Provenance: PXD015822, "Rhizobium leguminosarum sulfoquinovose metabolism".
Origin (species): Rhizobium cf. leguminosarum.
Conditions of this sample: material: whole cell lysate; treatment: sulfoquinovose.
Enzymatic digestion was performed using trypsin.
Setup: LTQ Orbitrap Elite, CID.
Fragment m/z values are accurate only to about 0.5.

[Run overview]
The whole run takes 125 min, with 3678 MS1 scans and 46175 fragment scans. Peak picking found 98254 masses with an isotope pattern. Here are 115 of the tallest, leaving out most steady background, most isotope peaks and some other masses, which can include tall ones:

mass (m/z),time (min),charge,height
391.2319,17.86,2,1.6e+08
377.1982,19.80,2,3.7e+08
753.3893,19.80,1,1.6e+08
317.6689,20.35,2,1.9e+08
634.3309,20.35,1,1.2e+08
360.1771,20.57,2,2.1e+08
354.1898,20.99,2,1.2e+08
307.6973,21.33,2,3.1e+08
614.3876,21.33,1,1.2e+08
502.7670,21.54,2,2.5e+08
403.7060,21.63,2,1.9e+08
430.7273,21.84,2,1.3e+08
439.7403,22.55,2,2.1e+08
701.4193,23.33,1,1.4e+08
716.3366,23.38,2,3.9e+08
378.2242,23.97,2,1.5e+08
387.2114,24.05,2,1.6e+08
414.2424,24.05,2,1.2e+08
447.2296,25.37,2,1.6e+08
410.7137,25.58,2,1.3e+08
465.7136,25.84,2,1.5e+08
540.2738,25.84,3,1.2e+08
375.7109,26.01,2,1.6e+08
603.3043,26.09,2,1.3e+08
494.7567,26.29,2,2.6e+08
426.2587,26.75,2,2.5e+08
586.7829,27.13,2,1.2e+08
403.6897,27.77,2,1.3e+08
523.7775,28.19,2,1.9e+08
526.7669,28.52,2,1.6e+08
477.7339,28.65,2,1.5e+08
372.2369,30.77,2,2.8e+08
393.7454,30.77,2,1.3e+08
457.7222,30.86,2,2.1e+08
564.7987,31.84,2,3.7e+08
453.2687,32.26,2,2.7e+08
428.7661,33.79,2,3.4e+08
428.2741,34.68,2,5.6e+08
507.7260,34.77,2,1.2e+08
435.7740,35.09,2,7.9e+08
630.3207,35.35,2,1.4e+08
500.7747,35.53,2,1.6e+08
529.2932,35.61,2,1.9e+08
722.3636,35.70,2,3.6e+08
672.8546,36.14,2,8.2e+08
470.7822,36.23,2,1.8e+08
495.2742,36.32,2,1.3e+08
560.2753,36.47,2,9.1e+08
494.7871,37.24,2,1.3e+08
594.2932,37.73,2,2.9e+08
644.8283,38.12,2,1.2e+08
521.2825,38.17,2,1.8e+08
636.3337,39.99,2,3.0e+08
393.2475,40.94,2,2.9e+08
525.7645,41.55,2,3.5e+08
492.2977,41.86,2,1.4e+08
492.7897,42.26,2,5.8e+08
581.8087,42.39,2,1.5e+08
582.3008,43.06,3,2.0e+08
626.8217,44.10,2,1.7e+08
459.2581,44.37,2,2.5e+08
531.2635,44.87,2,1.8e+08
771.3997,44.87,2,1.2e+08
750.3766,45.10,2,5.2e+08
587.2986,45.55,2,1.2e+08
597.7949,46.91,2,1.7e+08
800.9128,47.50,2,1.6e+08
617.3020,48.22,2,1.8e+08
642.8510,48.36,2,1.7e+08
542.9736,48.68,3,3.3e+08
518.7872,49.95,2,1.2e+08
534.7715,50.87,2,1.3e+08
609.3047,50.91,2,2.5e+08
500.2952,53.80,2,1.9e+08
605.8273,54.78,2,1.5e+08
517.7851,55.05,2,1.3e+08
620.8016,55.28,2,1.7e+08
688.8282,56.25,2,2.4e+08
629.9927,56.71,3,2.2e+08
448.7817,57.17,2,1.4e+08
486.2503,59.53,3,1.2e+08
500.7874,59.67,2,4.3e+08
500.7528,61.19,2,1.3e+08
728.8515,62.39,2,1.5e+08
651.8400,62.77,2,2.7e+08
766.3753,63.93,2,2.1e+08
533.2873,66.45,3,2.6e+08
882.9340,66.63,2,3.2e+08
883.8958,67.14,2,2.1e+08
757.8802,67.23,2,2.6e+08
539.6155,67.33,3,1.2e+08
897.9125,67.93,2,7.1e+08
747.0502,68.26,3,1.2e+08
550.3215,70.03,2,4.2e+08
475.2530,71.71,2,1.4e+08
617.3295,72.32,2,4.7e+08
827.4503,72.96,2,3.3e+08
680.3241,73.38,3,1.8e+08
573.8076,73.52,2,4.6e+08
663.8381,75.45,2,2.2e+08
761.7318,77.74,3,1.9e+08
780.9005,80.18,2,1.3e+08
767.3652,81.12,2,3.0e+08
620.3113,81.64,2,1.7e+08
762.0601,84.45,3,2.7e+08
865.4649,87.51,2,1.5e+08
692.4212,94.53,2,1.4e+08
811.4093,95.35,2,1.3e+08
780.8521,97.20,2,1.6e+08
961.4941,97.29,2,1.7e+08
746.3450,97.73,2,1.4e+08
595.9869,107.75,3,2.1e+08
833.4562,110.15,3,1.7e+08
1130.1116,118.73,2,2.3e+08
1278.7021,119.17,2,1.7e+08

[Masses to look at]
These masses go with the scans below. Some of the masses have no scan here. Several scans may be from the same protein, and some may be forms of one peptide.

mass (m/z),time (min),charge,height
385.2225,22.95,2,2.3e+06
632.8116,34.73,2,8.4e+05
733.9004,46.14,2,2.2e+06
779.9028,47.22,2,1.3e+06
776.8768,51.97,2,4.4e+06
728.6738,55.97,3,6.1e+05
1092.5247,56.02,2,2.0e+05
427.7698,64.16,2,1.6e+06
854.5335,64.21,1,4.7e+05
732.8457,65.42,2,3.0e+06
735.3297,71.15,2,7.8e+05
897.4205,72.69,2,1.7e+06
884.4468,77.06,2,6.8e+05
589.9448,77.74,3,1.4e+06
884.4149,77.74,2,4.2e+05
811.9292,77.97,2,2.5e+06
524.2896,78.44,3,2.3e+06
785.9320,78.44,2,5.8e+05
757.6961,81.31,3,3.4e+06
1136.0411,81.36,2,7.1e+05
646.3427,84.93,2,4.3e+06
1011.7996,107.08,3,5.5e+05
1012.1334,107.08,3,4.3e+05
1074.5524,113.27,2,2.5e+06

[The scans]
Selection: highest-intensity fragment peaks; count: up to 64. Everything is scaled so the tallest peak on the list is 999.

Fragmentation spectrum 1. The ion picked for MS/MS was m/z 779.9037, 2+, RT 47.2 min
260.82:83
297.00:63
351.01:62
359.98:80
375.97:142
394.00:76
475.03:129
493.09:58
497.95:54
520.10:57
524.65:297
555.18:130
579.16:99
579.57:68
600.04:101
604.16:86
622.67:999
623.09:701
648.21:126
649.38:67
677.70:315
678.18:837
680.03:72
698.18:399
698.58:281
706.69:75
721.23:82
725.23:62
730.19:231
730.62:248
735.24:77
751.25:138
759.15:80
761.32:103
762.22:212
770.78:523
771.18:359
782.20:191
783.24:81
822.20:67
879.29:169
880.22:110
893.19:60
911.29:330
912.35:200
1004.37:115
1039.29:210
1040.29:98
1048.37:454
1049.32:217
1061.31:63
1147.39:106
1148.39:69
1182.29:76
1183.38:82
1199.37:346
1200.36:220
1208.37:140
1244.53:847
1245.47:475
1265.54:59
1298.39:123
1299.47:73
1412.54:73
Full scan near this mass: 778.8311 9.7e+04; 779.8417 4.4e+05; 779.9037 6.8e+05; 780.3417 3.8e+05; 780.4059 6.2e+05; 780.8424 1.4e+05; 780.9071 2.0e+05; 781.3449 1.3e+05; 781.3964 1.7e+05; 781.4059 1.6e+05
Match: VSQPVHEGGLGFGFK (99%)
Labelled peaks: 622.67 [y12++], 1244.53 [y12], 770.78 [prec-H2O++], 1245.47 [y12 13C], 1048.37 [y10], 911.29 [y9], 677.70 [y13-H2O++], 524.65 [y10++], 730.19 [y14++], 1049.32 [y10 13C], 912.35 [y9 13C], 782.20 [y8], 1208.37 [b12], 555.18 [y5], 648.21 [b6], 1004.37 [b10], 1147.39 [y11], 721.23 [y14-H2O++], 783.24 [y8 13C], 759.15 [b7-H2O], 394.00 [b4-H2O], 706.69 [b14++], 1412.54 [b14], 1148.39 [y11 13C], 649.38 [b6 13C], 1061.31 [b11], 297.00 [b3-H2O], 351.01 [y3], 725.23 [y7], 893.19 [y9-H2O], 1265.54 [b13], 493.09 [b5-H2O]

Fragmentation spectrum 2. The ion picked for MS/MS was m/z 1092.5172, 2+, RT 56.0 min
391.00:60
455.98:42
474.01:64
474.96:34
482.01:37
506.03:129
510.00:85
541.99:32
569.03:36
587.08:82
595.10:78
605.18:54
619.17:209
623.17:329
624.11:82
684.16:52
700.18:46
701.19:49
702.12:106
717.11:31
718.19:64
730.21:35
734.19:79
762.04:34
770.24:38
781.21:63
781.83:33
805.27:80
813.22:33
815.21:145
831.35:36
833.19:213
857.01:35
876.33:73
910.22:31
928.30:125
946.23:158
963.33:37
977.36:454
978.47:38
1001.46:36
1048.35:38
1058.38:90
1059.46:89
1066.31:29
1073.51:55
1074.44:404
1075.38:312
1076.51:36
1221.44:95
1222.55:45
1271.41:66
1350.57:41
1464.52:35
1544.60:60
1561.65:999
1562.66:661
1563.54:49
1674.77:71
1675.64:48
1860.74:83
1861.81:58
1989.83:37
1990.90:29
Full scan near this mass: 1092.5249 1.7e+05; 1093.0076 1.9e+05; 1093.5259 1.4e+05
Match: HGEWIPNEYGGNENLEAVR (90%)
Labelled peaks: 1561.65 [y14], 1562.66 [y14 13C], 623.17 [b5], 946.23 [b8-NH3], 702.12 [b6-H2O], 1221.44 [y11], 1058.38 [y10], 510.00 [b4], 1860.74 [y16], 587.08 [y5], 624.11 [b5 13C], 595.10 [a5], 1674.77 [y15], 474.01 [y4], 781.21 [y14++], 1544.60 [y14-NH3], 1861.81 [y16 13C], 605.18 [b5-H2O], 684.16 [y6-NH3], 701.19 [y6], 1675.64 [y15 13C], 1222.55 [y11 13C], 1350.57 [y12], 963.33 [b8], 1989.83 [y17], 482.01 [a4], 1001.46 [y9], 1464.52 [y13], 813.22 [y7-NH3], 1990.90 [y17 13C]

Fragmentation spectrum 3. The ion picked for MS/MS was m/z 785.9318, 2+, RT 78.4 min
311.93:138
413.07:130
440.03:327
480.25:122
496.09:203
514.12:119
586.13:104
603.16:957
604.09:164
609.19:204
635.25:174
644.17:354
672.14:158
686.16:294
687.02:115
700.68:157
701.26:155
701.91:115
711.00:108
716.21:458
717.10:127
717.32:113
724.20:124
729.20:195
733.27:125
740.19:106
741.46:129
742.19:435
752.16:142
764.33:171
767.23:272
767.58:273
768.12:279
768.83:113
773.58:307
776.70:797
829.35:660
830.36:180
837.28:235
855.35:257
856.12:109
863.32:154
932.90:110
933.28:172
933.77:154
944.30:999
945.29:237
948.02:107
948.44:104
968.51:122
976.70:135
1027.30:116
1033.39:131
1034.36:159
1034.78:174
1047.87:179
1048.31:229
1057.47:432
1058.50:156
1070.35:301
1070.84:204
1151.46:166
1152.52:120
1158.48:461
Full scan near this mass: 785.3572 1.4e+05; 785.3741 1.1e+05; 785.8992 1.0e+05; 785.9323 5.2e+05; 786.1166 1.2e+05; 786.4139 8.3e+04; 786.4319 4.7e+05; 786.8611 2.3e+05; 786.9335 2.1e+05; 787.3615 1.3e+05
Match: LGIETIDLLYQHR (99%)
Labelled peaks: 944.30 [y7], 603.16 [y4], 776.70 [prec-H2O++], 829.35 [y6], 1158.48 [y9], 716.21 [y5], 742.19 [b7], 1057.47 [y8], 644.17 [y10++], 440.03 [y3], 855.35 [b8], 945.29 [y7 13C], 837.28 [b8-H2O], 609.19 [b6-H2O], 496.09 [b5-H2O], 830.36 [y6 13C], 604.09 [y4 13C], 1058.50 [y8 13C], 311.93 [y2], 413.07 [b4], 717.10 [y5 13C], 724.20 [b7-H2O], 968.51 [b9], 514.12 [b5], 586.13 [y4-NH3]

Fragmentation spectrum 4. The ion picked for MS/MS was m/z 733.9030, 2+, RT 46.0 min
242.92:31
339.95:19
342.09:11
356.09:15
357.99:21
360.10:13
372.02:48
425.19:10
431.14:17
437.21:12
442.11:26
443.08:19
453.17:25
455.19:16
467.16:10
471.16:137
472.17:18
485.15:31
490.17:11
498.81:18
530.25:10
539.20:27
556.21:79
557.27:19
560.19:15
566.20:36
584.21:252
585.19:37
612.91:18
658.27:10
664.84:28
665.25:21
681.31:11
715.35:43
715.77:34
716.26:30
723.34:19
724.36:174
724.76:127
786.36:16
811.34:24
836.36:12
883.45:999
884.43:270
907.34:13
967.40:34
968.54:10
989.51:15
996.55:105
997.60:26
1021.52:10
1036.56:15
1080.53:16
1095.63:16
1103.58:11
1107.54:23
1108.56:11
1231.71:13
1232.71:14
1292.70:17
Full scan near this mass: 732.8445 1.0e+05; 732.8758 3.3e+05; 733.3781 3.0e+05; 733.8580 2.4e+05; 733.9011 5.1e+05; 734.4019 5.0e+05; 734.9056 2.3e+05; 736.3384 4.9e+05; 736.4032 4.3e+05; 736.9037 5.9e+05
Match: LEEVIPAGQVAGQR (99%)
Labelled peaks: 883.45 [y9], 884.43 [y9 13C], 584.21 [b5], 724.36 [a7], 471.16 [b4], 724.76 [prec-H2O++], 996.55 [y10], 556.21 [a5], 372.02 [b3], 715.35 [y7], 585.19 [b5 13C], 566.20 [b5-H2O], 997.60 [y10 13C], 442.11 [y9++], 453.17 [b4-H2O], 1107.54 [b11], 472.17 [b4 13C], 1036.56 [b10], 1108.56 [b11 13C], 530.25 [y5]

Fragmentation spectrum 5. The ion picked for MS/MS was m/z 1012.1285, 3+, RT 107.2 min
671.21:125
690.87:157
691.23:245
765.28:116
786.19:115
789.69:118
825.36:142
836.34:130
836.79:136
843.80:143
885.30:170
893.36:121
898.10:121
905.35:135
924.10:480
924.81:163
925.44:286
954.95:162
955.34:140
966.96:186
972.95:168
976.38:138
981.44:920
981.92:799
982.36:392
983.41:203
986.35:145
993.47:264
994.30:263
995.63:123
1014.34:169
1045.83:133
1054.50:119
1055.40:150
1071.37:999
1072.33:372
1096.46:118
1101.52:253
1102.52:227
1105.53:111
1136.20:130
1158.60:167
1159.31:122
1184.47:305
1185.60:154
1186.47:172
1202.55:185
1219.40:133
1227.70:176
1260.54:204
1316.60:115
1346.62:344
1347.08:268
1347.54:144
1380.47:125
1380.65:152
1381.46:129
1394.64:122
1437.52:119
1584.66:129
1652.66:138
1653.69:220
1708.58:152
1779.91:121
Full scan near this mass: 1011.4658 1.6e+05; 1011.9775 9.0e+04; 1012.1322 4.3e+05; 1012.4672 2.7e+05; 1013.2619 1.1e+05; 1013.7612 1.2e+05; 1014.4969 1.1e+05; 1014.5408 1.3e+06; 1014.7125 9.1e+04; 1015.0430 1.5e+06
Match: RGDAEWAVTDPYSFGPVLGPMDDYFAR via the M+2 peak (90%)
Labelled peaks: 1071.37 [y9], 981.44 [b18++], 1072.33 [y9 13C], 1184.47 [y10], 1101.52 [b10], 1653.69 [y15-H2O], 885.30 [b8], 1014.34 [y8], 924.81 [b17++], 690.87 [y12++], 1185.60 [y10 13C], 1380.65 [y12], 986.35 [b9], 1652.66 [b15], 836.79 [y15++], 1584.66 [y14], 1381.46 [y12 13C], 671.21 [y5], 1437.52 [y13], 786.19 [y6 or b7]

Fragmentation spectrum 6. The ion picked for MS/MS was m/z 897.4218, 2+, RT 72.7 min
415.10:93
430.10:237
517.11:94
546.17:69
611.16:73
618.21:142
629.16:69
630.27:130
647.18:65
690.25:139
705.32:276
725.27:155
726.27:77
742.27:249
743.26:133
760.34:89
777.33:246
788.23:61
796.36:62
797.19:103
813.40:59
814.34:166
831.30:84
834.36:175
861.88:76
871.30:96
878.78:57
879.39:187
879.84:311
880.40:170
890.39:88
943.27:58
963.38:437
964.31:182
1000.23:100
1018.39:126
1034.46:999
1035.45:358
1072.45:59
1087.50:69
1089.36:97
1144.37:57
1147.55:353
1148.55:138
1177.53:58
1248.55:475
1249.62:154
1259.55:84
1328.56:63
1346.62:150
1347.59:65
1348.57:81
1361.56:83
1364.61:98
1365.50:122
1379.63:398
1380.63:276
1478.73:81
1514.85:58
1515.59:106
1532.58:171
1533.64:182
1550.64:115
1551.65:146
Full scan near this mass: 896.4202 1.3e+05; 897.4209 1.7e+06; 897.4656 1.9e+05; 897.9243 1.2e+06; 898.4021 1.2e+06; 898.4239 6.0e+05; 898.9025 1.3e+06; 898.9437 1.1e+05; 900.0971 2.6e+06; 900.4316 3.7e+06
Match: NSNVMTIAEESTSWPK (99%)
Labelled peaks: 1034.46 [y9], 1248.55 [y11], 963.38 [y8], 1379.63 [y12], 1035.45 [y9 13C], 1147.55 [y10], 705.32 [y6], 1380.63 [y12 13C], 742.27 [b7-H2O], 430.10 [y3], 1533.64 [b14-NH3], 964.31 [y8 13C], 834.36 [y7], 1532.58 [b14-H2O], 814.34 [b8-NH3], 1249.62 [y11 13C], 1346.62 [b13-H2O], 618.21 [y5], 690.25 [y12++], 1148.55 [y10 13C], 630.27 [b6-NH3], 1550.64 [b14], 1364.61 [b13], 1089.36 [b10], 517.11 [y4], 415.10 [b4], 760.34 [b7], 1259.55 [b12-H2O], 831.30 [b8], 1361.56 [y12-H2O], 1478.73 [y13], 629.16 [b6-H2O], 546.17 [b5], 647.18 [b6], 1072.45 [b10-NH3], 813.40 [b8-H2O], 943.27 [b9-NH3]

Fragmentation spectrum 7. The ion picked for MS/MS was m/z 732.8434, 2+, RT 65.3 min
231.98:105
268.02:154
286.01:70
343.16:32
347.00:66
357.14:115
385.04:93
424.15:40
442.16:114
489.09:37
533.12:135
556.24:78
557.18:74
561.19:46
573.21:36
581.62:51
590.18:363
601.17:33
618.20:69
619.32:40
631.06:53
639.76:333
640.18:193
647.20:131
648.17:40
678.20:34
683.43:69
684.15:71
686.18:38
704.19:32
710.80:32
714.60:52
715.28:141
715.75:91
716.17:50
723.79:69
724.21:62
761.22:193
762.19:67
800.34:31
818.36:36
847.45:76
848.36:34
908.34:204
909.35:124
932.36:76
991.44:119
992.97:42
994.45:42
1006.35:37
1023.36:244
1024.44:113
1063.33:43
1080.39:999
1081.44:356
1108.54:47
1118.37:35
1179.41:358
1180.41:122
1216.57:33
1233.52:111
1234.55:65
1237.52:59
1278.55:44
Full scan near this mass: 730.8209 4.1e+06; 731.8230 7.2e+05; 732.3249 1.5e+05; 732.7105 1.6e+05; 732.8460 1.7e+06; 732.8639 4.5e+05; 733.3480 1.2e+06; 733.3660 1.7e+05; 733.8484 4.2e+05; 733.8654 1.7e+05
Match: VSVVGDFNNWDGR (99%)
Labelled peaks: 1080.39 [y9], 590.18 [y10++], 1179.41 [y10], 1081.44 [y9 13C], 639.76 [y11++], 1023.36 [y8], 908.34 [y7], 761.22 [y6], 268.02 [b3-H2O], 533.12 [y4], 647.20 [y5], 909.35 [y7 13C], 1180.41 [y10 13C], 357.14 [a4], 442.16 [b5], 1024.44 [y8 13C], 1233.52 [b11], 231.98 [y2], 385.04 [b4], 932.36 [b9], 557.18 [b6], 286.01 [b3], 723.79 [prec-H2O++], 762.19 [y6 13C], 347.00 [y3], 1234.55 [b11 13C], 1278.55 [y11], 1063.33 [y9-NH3], 648.17 [y5 13C], 424.15 [b5-H2O], 686.18 [b7-H2O], 1006.35 [y8-NH3], 818.36 [b8], 1118.37 [b10], 1216.57 [b11-NH3], 704.19 [b7], 800.34 [b8-H2O]

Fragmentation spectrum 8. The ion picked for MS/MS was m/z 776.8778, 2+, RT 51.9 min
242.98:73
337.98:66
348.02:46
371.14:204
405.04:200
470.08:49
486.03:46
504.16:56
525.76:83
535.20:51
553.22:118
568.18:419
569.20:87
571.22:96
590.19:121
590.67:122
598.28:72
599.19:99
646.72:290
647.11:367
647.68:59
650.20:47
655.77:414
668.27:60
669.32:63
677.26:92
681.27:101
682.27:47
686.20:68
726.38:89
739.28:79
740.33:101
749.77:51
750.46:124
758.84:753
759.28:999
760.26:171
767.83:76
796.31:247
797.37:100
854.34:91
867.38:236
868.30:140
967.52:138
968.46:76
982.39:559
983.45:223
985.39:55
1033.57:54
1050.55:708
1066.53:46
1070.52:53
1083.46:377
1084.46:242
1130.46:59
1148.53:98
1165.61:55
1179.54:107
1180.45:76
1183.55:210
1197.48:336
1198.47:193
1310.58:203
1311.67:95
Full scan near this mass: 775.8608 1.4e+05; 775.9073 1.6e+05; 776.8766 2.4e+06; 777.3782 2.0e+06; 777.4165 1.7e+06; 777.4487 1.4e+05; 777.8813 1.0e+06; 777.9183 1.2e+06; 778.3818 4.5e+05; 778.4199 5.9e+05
Match: EILNTDADIYGGSGK (99%)
Labelled peaks: 982.39 [y10], 568.18 [y6], 655.77 [y13++], 1083.46 [y11], 1197.48 [y12], 646.72 [y13-H2O++], 796.31 [y8], 1084.46 [y11 13C], 867.38 [y9], 983.45 [y10 13C], 1310.58 [y13], 405.04 [y5], 1198.47 [y12 13C], 868.30 [y9 13C], 590.19 [y12-H2O++], 553.22 [b5-H2O], 1179.54 [y12-H2O], 681.27 [y7], 740.33 [b7-NH3], 797.37 [y8 13C], 599.19 [y12++], 1148.53 [b10], 571.22 [b5], 1311.67 [y13 13C], 854.34 [b8-H2O], 569.20 [y6 13C], 739.28 [b7-H2O], 767.83 [prec-H2O++], 242.98 [b2], 686.20 [b6], 669.32 [b6-NH3], 668.27 [b6-H2O], 1130.46 [b10-H2O], 985.39 [b9], 470.08 [b4], 682.27 [y7 13C], 1066.53 [y11-NH3], 348.02 [y4]

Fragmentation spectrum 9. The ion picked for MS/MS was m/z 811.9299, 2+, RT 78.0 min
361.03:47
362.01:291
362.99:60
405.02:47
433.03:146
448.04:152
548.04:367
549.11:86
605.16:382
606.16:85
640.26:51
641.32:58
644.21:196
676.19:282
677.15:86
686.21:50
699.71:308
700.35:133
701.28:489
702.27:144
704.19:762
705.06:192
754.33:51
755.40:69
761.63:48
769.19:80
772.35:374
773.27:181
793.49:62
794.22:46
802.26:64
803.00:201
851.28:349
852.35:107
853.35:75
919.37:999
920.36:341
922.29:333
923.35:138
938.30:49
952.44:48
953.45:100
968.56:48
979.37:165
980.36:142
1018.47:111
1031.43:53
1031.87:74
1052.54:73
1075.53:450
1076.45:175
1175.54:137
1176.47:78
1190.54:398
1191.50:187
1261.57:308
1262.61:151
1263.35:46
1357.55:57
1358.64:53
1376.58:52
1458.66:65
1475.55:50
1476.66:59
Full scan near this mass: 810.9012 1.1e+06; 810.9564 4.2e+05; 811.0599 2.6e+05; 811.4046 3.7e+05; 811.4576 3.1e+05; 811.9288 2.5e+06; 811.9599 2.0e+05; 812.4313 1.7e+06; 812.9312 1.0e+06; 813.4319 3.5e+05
Match: [Gln->pyro-Glu]-QLHADGVFAGPVSLTK (99%)
Labelled peaks: 919.37 [y9], 704.19 [b7], 701.28 [y7], 1075.53 [y11], 1190.54 [y12], 605.16 [b6], 772.35 [y8], 548.04 [b5], 851.28 [b8], 920.36 [y9 13C], 922.29 [b9], 699.71 [y14++], 1261.57 [y13], 362.01 [b3], 676.19 [a7], 803.00 [prec-H2O++], 644.21 [y6], 705.06 [b7 13C], 1191.50 [y12 13C], 773.27 [y8 13C], 979.37 [b10], 448.04 [y4], 1262.61 [y13 13C], 433.03 [b4], 702.27 [y7 13C], 923.35 [b9 13C], 1175.54 [b12], 1018.47 [y10], 852.35 [b8 13C], 549.11 [b5 13C], 606.16 [b6 13C], 1176.47 [b12 13C], 755.40 [y8-NH3], 1458.66 [b15-H2O], 362.99 [b3 13C], 1476.66 [b15], 1357.55 [b14-H2O], 754.33 [y8-H2O], 686.21 [b7-H2O], 405.02 [a4], 361.03 [y3]

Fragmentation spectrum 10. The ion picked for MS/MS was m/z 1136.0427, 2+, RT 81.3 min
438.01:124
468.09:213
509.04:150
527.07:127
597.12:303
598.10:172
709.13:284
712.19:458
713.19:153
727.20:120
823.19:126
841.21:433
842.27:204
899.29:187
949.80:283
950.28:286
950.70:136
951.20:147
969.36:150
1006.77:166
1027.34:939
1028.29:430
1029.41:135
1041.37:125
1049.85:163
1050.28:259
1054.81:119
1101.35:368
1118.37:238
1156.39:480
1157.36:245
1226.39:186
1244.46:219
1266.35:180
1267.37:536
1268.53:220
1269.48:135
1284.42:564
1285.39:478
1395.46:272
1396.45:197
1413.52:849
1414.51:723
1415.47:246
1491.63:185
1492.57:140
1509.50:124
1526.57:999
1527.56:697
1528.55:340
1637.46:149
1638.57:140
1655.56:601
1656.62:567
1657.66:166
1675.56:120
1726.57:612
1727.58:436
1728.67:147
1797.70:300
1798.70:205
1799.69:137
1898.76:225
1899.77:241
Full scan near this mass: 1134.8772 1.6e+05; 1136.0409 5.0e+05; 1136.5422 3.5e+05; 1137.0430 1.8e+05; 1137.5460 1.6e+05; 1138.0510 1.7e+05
Match: TASITAAELEQEWEDEAHLK (99%)
Labelled peaks: 1526.57 [y12], 1027.34 [y8], 1413.52 [y11], 1414.51 [y11 13C], 1527.56 [y12 13C], 1726.57 [y14], 1655.56 [y13], 1656.62 [y13 13C], 1284.42 [y10], 1267.37 [y10-NH3], 1156.39 [y9], 1285.39 [y10 13C], 712.19 [y6], 1727.58 [y14 13C], 841.21 [y7], 1028.29 [y8 13C], 597.12 [y5], 1797.70 [y15], 950.28 [y16++], 1395.46 [y11-H2O], 1157.36 [y9 13C], 1899.77 [y16 13C], 1898.76 [y16], 1268.53 [y10-NH3 13C], 1244.46 [b12], 468.09 [y4], 1798.70 [y15 13C], 842.27 [y7 13C], 899.29 [y15++], 1226.39 [b12-H2O], 1266.35 [y10-H2O], 1049.85 [y18++], 713.19 [y6 13C], 969.36 [b10-H2O], 527.07 [b6-H2O], 823.19 [y7-H2O], 1509.50 [y12-NH3], 727.20 [b8-H2O]

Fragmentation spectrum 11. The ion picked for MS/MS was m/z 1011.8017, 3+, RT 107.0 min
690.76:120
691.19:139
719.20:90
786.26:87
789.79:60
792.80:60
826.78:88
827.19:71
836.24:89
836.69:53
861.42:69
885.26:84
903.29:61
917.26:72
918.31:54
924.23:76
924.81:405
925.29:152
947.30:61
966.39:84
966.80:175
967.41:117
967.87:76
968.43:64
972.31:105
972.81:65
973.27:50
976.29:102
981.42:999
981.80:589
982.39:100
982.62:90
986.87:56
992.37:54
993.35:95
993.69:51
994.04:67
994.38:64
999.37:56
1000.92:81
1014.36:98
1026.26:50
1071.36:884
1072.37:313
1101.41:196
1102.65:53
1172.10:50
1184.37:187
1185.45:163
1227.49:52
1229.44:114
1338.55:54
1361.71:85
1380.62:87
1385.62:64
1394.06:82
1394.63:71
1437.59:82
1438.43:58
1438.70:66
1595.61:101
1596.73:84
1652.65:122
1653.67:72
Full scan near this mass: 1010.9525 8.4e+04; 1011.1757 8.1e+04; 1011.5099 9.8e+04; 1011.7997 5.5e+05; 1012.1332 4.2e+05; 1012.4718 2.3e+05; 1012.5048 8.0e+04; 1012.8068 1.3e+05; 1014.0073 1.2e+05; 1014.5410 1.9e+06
Match: RGDAEWAVTDPYSFGPVLGPMDDYFAR via the M+1 peak (99%)
Labelled peaks: 981.42 [b18++], 1071.36 [y9], 924.81 [b17++], 1072.37 [y9 13C], 1101.41 [b10], 1184.37 [y10], 966.80 [y17++], 1185.45 [y10 13C], 1652.65 [b15], 690.76 [y12++], 972.31 [b18-H2O++], 1595.61 [b14], 1014.36 [y8], 719.20 [y13++], 836.24 [y15++], 826.78 [b15++], 786.26 [y6 or b7], 1380.62 [y12], 885.26 [b8], 1596.73 [b14 13C], 1437.59 [y13], 1394.06 [b25++], 1000.92 [b19-H2O++], 917.26 [y7], 792.80 [y14++], 1438.43 [y13 13C], 918.31 [y7 13C]

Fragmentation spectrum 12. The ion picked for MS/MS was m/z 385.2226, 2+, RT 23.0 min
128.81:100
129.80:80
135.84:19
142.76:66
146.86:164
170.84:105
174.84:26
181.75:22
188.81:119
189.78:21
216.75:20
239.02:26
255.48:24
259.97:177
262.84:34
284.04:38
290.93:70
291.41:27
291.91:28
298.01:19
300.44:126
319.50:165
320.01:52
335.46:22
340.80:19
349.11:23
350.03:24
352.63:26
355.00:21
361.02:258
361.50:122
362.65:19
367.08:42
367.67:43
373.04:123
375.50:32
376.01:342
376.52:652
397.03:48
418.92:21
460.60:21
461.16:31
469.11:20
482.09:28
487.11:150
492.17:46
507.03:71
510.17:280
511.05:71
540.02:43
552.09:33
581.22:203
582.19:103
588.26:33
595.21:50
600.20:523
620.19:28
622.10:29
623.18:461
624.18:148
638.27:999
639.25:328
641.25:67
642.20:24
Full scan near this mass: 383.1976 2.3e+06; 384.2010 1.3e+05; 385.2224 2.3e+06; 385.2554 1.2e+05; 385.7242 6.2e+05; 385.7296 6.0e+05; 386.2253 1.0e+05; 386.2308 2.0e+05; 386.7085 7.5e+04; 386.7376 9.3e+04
Match: MGAHLIK (99%)
Labelled peaks: 638.27 [y6], 376.52 [prec-H2O++], 623.18 [b6], 639.25 [y6 13C], 510.17 [y4], 581.22 [y5], 259.97 [b3 or y2], 319.50 [y6++], 146.86 [y1], 624.18 [b6 13C], 373.04 [y3], 188.81 [b2], 170.84 [b2-H2O], 582.19 [y5 13C], 511.05 [y4 13C], 595.21 [a6], 397.03 [b4], 482.09 [a5]

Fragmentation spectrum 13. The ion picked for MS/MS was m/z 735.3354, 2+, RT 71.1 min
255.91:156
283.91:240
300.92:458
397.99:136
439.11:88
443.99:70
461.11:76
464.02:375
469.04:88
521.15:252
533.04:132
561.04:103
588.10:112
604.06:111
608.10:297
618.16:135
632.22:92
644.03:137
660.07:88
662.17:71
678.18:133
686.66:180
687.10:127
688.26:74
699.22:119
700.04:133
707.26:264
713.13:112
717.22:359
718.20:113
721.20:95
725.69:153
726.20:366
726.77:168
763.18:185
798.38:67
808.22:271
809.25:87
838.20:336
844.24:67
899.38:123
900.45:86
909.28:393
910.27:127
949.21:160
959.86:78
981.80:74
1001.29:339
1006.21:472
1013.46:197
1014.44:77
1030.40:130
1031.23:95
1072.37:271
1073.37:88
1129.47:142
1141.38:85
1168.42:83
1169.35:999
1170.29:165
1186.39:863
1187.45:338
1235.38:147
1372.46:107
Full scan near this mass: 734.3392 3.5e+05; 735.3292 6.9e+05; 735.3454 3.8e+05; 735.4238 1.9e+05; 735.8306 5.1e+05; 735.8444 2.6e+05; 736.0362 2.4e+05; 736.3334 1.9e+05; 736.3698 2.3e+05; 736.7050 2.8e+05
Match: AYYAYMWGYPGK (90%)
Labelled peaks: 1169.35 [b9], 1006.21 [b8], 300.92 [y3], 464.02 [y4], 726.20 [prec-H2O++], 1001.29 [y8], 838.20 [y7], 1072.37 [y9], 707.26 [y6], 521.15 [y5], 283.91 [y3-NH3], 763.18 [b6], 1170.29 [b9 13C], 949.21 [b7], 1235.38 [y10], 397.99 [b3], 618.16 [y10++], 604.06 [a5], 632.22 [b5], 469.04 [b4], 1073.37 [y9 13C]

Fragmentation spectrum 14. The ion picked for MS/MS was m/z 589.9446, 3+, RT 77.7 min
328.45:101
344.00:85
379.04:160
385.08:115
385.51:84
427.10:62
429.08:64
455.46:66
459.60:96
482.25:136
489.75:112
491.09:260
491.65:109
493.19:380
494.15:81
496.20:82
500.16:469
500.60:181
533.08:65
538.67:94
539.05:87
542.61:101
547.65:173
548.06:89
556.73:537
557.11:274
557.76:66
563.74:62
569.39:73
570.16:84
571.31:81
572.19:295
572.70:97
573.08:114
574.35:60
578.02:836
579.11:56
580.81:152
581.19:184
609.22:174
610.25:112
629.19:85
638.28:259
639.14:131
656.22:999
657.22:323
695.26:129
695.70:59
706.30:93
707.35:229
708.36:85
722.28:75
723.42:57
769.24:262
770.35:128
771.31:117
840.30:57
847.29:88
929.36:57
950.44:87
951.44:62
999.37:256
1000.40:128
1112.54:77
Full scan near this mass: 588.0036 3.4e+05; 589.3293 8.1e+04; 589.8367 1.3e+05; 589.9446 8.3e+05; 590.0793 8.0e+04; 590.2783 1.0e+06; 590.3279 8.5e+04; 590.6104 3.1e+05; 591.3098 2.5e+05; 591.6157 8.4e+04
Match: GFHPDWSTAIYNFGR (90%)
Labelled peaks: 656.22 [y5], 556.73 [b10++], 500.16 [b9++], 493.19 [y4], 657.22 [y5 13C], 769.24 [y6 or b13++], 491.09 [b9-H2O++], 638.28 [b11++ or y5-H2O], 999.37 [b9], 547.65 [b10-H2O++], 379.04 [y3], 695.26 [b12++], 1000.40 [b9 13C], 385.08 [y6++], 629.19 [b11-H2O++], 494.15 [y4 13C], 1112.54 [b10], 722.28 [b6-H2O], 840.30 [y7]

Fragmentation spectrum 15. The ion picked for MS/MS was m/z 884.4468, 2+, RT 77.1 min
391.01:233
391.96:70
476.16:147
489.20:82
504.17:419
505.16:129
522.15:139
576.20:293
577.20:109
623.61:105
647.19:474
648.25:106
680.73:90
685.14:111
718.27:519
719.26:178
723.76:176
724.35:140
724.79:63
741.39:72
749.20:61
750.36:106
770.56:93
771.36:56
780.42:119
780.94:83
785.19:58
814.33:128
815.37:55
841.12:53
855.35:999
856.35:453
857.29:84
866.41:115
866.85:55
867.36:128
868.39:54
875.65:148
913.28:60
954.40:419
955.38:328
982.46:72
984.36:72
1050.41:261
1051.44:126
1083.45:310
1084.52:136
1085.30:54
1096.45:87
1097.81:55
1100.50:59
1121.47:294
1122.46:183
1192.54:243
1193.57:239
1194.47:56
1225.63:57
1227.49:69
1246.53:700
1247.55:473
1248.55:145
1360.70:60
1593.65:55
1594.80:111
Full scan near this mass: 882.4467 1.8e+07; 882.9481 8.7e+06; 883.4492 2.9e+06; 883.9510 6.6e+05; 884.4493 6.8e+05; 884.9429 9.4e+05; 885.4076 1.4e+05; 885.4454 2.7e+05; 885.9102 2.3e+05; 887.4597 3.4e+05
Match: [Gln->pyro-Glu]-QPISIYEVHAASWQR (99%)
Labelled peaks: 855.35 [y7], 1246.53 [y10], 718.27 [y6], 647.19 [y5], 1247.55 [y10 13C], 856.35 [y7 13C], 954.40 [y8], 504.17 [b5-H2O], 1083.45 [y9], 1121.47 [b10], 576.20 [y4], 1050.41 [b9], 1192.54 [b11], 391.01 [b4-H2O], 1122.46 [b10 13C], 719.26 [y6 13C], 723.76 [y12++], 875.65 [prec-H2O++], 522.15 [b5], 1084.52 [y9 13C], 814.33 [b7], 1051.44 [b9 13C], 780.42 [y13++], 685.14 [b6], 577.20 [y4 13C], 648.25 [y5 13C], 680.73 [y11++], 489.20 [y3], 913.28 [b8], 1593.65 [b14], 815.37 [b7 13C]

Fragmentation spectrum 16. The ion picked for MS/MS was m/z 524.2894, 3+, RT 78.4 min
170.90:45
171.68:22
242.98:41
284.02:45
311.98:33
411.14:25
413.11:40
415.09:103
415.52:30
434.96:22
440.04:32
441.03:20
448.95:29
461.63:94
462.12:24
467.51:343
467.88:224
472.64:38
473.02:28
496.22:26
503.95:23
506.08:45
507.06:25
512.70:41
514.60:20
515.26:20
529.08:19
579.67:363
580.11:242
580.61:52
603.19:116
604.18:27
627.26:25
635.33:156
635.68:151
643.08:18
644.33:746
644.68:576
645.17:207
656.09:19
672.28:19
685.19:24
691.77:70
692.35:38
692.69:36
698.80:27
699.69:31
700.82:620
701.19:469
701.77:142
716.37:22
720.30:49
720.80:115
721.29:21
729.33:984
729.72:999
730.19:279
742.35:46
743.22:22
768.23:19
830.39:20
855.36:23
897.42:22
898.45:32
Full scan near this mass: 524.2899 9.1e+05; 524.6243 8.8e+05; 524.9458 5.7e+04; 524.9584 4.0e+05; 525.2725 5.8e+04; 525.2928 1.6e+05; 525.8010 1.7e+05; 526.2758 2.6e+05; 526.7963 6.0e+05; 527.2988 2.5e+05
Same neutral mass as scan 3, in a different charge state and at about the same time. The peaks in common include scan 3's b4, b7, b8, y2, y3, y4, y5 and y10++.
Match: LGIETIDLLYQHR (99%)
Labelled peaks: 729.72 [y12++], 644.33 [y10++], 700.82 [y11++], 579.67 [y9++], 467.51 [y11+++], 635.33 [y10-H2O++], 603.19 [y4], 720.80 [y12-NH3++ or y12-H2O++], 415.09 [y6++], 461.63 [y11-H2O+++], 742.35 [b7], 170.90 [b2], 284.02 [b3], 413.11 [b4], 472.64 [y7++], 311.98 [y2], 440.04 [y3], 698.80 [b12++], 604.18 [y4 13C], 496.22 [b5-H2O], 627.26 [b6], 855.36 [b8], 716.37 [y5], 743.22 [b7 13C]

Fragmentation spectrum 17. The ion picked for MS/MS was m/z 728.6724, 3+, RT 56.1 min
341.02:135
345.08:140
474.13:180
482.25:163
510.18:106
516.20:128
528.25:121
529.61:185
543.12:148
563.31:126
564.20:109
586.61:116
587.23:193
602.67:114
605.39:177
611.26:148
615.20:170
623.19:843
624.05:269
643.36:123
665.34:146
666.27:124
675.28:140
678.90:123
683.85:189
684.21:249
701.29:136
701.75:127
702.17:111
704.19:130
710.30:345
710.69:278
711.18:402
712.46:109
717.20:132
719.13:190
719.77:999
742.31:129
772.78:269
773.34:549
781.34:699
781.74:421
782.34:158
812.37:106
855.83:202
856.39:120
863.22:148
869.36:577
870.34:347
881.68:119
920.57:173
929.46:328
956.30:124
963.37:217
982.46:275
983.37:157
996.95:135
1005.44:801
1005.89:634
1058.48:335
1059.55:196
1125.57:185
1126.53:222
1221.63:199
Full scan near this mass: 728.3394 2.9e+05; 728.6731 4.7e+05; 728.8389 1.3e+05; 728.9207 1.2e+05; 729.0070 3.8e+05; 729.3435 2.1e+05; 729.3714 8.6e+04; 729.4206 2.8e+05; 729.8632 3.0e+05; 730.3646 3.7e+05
The same neutral mass as scan 2, at another charge and at about the same time. The peaks in common include scan 2's b5, b8, y4, y5, y6, y10, y11 and y14++.
Match: HGEWIPNEYGGNENLEAVR (99%)
Labelled peaks: 623.19 [b5], 1005.44 [b18++], 781.34 [y14++], 1058.48 [y10], 624.05 [b5 13C], 1126.53 [b9], 963.37 [b8], 855.83 [b15++], 1221.63 [y11], 1059.55 [y10 13C], 587.23 [y5], 529.61 [y10++], 474.13 [y4], 920.57 [b16++], 482.25 [b8++ or a4], 611.26 [y11++], 345.08 [y3], 701.29 [y6], 742.31 [b13++], 510.18 [b4], 812.37 [y7-H2O]

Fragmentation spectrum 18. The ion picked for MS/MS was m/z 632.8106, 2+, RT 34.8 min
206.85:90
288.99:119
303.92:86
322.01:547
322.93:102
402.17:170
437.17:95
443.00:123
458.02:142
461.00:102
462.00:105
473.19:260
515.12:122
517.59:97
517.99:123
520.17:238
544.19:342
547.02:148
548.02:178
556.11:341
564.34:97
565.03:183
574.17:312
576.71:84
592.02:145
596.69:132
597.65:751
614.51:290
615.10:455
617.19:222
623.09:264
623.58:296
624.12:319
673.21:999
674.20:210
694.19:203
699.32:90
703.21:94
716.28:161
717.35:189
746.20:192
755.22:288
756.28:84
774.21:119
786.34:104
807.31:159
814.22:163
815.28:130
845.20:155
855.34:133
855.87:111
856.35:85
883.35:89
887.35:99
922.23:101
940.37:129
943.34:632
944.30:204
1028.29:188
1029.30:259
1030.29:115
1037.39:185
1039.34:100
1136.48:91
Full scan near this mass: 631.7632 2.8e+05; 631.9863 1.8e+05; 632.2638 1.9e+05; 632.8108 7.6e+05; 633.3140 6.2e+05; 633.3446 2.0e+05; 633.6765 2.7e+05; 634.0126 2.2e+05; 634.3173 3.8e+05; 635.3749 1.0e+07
Match: KVDDLAADDFR (98%)
Labelled peaks: 943.34 [b9], 322.01 [y2], 624.12 [prec-H2O++], 623.09 [y5], 944.30 [b9 13C], 694.19 [y6], 1037.39 [y9], 807.31 [y7], 458.02 [b4], 922.23 [y8], 437.17 [y3], 1136.48 [y10]

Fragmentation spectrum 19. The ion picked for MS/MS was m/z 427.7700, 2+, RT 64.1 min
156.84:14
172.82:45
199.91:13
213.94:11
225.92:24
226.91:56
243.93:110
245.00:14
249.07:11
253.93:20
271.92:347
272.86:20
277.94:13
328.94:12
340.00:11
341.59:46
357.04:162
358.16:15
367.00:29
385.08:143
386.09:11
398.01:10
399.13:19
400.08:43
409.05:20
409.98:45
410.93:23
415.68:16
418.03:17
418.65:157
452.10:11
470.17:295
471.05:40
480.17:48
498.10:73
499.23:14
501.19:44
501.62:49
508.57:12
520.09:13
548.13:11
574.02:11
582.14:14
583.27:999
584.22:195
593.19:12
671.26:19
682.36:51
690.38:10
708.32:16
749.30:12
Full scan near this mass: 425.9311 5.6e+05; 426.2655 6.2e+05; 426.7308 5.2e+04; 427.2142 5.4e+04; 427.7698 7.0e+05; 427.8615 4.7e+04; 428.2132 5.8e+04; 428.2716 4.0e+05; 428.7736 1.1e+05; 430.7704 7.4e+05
Match: DGVLLPLK (99%)
Labelled peaks: 583.27 [y5], 271.92 [b3], 470.17 [y4], 584.22 [y5 13C], 357.04 [y3], 418.65 [prec-H2O++], 385.08 [b4], 243.93 [a3], 498.10 [b5], 682.36 [y6], 480.17 [b5-H2O], 341.59 [y6++], 172.82 [b2], 471.05 [y4 13C], 367.00 [b4-H2O], 358.16 [y3 13C], 499.23 [b5 13C], 386.09 [b4 13C]

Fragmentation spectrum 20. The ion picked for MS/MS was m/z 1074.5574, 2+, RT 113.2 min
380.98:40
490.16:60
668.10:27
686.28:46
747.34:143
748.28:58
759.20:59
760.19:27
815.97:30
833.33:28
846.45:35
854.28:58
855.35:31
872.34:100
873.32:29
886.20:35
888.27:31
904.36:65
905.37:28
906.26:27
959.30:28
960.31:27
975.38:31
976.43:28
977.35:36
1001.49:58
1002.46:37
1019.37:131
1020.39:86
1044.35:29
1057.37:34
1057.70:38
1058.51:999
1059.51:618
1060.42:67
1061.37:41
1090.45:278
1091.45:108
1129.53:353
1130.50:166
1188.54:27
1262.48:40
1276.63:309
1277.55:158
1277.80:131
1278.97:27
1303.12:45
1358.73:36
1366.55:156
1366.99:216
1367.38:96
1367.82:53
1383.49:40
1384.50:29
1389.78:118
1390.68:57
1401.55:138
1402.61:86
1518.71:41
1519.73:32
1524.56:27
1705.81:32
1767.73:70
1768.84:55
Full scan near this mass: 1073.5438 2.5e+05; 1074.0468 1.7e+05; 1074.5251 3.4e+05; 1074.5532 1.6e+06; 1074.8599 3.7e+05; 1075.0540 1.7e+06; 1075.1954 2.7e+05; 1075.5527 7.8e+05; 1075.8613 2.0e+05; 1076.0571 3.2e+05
Match: ADSGIWEIFAPDVPIGVAYK (90%)
Labelled peaks: 1058.51 [y10], 1059.51 [y10 13C], 1129.53 [y11], 1276.63 [y12], 1090.45 [b10], 1130.50 [y11 13C], 1277.55 [y12 13C], 747.34 [y7], 1401.55 [b13], 1019.37 [b9], 1389.78 [y13], 1091.45 [b10 13C], 872.34 [b8], 1020.39 [b9 13C], 1402.61 [b13 13C], 1767.73 [b17], 759.20 [b7], 1001.49 [b9-H2O], 854.28 [b8-H2O], 748.28 [y7 13C], 1390.68 [y13 13C], 1768.84 [b17 13C], 1518.71 [y14], 380.98 [y3], 1383.49 [b13-H2O], 1002.46 [b9-H2O 13C], 846.45 [y8], 1519.73 [y14 13C], 855.35 [b8-H2O 13C], 1384.50 [b13-H2O 13C], 873.32 [b8 13C], 760.19 [b7 13C]

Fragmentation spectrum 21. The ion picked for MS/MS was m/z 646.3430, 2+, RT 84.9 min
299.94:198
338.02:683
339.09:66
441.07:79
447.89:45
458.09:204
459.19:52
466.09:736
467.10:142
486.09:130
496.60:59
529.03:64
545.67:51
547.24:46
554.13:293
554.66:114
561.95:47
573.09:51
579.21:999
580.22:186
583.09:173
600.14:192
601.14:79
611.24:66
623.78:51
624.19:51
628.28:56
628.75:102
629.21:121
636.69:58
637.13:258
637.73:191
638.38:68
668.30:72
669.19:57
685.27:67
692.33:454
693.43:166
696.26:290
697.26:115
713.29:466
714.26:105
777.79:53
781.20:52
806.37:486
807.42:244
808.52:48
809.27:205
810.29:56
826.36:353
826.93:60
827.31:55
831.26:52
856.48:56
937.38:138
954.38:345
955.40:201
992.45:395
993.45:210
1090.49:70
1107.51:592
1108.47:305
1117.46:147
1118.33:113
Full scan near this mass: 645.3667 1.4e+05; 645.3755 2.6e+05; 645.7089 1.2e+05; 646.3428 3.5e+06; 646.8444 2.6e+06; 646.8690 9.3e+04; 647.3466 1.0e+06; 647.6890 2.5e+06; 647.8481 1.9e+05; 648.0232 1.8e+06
Match: ALDWNLLQYR (99%)
Labelled peaks: 579.21 [y4], 466.09 [y3], 338.02 [y2], 1107.51 [y8], 806.37 [y6], 713.29 [b6], 692.33 [y5], 992.45 [y7], 826.36 [b7], 954.38 [b8], 1108.47 [y8 13C], 554.13 [y8++], 696.26 [b6-NH3], 637.13 [prec-H2O++], 807.42 [y6 13C], 993.45 [y7 13C], 809.27 [b7-NH3], 458.09 [a4], 955.40 [b8 13C], 299.94 [b3], 600.14 [b5], 580.22 [y4 13C], 583.09 [b5-NH3], 693.43 [y5 13C], 1117.46 [b9], 467.10 [y3 13C], 937.38 [b8-NH3], 486.09 [b4], 697.26 [b6-NH3 13C], 1118.33 [b9 13C], 714.26 [b6 13C], 601.14 [b5 13C], 1090.49 [y8-NH3], 685.27 [a6], 810.29 [b7-NH3 13C]

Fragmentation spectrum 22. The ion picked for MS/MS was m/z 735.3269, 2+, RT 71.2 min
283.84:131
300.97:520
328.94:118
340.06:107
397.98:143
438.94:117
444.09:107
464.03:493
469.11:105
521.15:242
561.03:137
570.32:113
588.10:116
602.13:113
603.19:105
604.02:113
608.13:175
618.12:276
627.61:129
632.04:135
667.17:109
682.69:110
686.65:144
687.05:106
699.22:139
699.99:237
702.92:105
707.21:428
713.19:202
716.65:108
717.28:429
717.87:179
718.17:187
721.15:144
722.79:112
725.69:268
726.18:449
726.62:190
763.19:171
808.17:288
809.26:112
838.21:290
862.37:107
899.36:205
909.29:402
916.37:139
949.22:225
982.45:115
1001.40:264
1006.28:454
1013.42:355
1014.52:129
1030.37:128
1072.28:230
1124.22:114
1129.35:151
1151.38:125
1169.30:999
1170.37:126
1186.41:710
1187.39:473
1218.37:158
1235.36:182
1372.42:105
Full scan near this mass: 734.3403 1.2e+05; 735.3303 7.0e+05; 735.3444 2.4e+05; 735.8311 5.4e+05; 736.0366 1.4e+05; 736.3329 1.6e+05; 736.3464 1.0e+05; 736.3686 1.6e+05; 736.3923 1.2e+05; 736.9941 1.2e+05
The same precursor as scan 13 and at about the same time. Recurring here: scan 13's y4, y5, y6, y7, y8, y9, y10 and y10++.
Match: AYYAYMWGYPGK (90%)
Labelled peaks: 1169.30 [b9], 300.97 [y3], 464.03 [y4], 1006.28 [b8], 726.18 [prec-H2O++], 707.21 [y6], 838.21 [y7], 618.12 [y10++], 1001.40 [y8], 521.15 [y5], 1072.28 [y9], 949.22 [b7], 1235.36 [y10], 763.19 [b6], 1218.37 [y10-NH3], 397.98 [b3], 632.04 [b5], 1170.37 [b9 13C], 1151.38 [b9-H2O], 604.02 [a5], 469.11 [b4]

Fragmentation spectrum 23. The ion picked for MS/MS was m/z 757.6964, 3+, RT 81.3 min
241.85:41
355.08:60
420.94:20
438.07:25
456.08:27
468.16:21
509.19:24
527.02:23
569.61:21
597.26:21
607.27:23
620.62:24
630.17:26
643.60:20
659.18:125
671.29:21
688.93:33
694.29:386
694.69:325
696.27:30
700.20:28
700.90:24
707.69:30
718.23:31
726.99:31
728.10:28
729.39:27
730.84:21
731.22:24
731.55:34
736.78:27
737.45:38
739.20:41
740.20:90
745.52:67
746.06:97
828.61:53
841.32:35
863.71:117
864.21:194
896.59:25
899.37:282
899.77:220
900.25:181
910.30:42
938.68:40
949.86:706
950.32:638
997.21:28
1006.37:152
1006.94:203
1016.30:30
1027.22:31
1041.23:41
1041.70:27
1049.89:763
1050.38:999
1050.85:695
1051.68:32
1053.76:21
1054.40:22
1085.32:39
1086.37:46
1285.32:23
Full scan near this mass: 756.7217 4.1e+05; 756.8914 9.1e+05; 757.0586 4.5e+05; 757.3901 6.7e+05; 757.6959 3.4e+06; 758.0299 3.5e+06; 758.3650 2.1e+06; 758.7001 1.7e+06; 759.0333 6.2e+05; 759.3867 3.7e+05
Same neutral mass as scan 10, at another charge and at about the same time. Recurring here: that scan's y4, y5, y7, y15++ and y16++.
Match: TASITAAELEQEWEDEAHLK (99%)
Labelled peaks: 1050.38 [y18++], 949.86 [y16++], 694.29 [y6-H2O or y18-H2O+++], 899.37 [y15++], 864.21 [y14++], 1006.37 [b18++ or y17++], 745.52 [b8], 828.61 [y13++], 841.32 [y7], 597.26 [y5], 468.16 [y4]

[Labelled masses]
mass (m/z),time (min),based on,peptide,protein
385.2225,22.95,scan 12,MGAHLIK,glgB
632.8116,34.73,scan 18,KVDDLAADDFR,Aldo/keto reductase (A0A7Y2W4I8)
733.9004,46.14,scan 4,LEEVIPAGQVAGQR,Aldo/keto reductase (A0A7Y2W4I8)
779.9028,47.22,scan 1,VSQPVHEGGLGFGFK,glgB
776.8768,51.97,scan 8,EILNTDADIYGGSGK,glgB
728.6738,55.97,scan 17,HGEWIPNEYGGNENLEAVR,glgB
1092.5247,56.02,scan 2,HGEWIPNEYGGNENLEAVR,glgB
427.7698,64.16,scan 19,DGVLLPLK,glgB
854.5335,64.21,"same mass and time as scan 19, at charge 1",DGVLLPLK,glgB
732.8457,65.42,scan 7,VSVVGDFNNWDGR,glgB
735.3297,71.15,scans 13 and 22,AYYAYMWGYPGK,glgB
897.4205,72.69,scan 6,NSNVMTIAEESTSWPK,glgB
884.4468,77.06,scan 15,[Gln->pyro-Glu]-QPISIYEVHAASWQR,glgB
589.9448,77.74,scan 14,GFHPDWSTAIYNFGR,glgB
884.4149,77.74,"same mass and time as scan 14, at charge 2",GFHPDWSTAIYNFGR,glgB
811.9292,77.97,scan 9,[Gln->pyro-Glu]-QLHADGVFAGPVSLTK,glgB
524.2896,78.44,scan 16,LGIETIDLLYQHR,Aldo/keto reductase (A0A7Y2W4I8)
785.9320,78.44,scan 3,LGIETIDLLYQHR,Aldo/keto reductase (A0A7Y2W4I8)
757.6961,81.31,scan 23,TASITAAELEQEWEDEAHLK,glgB
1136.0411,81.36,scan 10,TASITAAELEQEWEDEAHLK,glgB
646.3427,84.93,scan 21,ALDWNLLQYR,glgB
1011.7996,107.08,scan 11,RGDAEWAVTDPYSFGPVLGPMDDYFAR via the M+1 peak,glgB
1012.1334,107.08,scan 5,RGDAEWAVTDPYSFGPVLGPMDDYFAR via the M+2 peak,glgB
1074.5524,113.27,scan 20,ADSGIWEIFAPDVPIGVAYK,glgB

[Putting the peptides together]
- Scans 1, 2, 5, 6, 7, 8, 9, 10, 11, 12, 13, 14, 15, 17, 19, 20, 21, 22 and 23: 15 peptides of 1,4-alpha-glucan branching enzyme GlgB (glgB, A0A179BH64, Rhizobium leguminosarum). These scans cover residues 72-87, 97-123, 134-140, 159-171, 179-198, 205-212, 226-245, 255-269, 378-392, 432-450, 463-493, 565-576, 596-605 and 688-702 of its 735 residues.
- Scans 3, 4, 16 and 18: 3 peptides of Aldo/keto reductase (HLI17_07950, A0A7Y2W4I8, Rhizobium laguerreae). These scans cover residues 116-128, 219-229 and 307-320 of its 331 residues.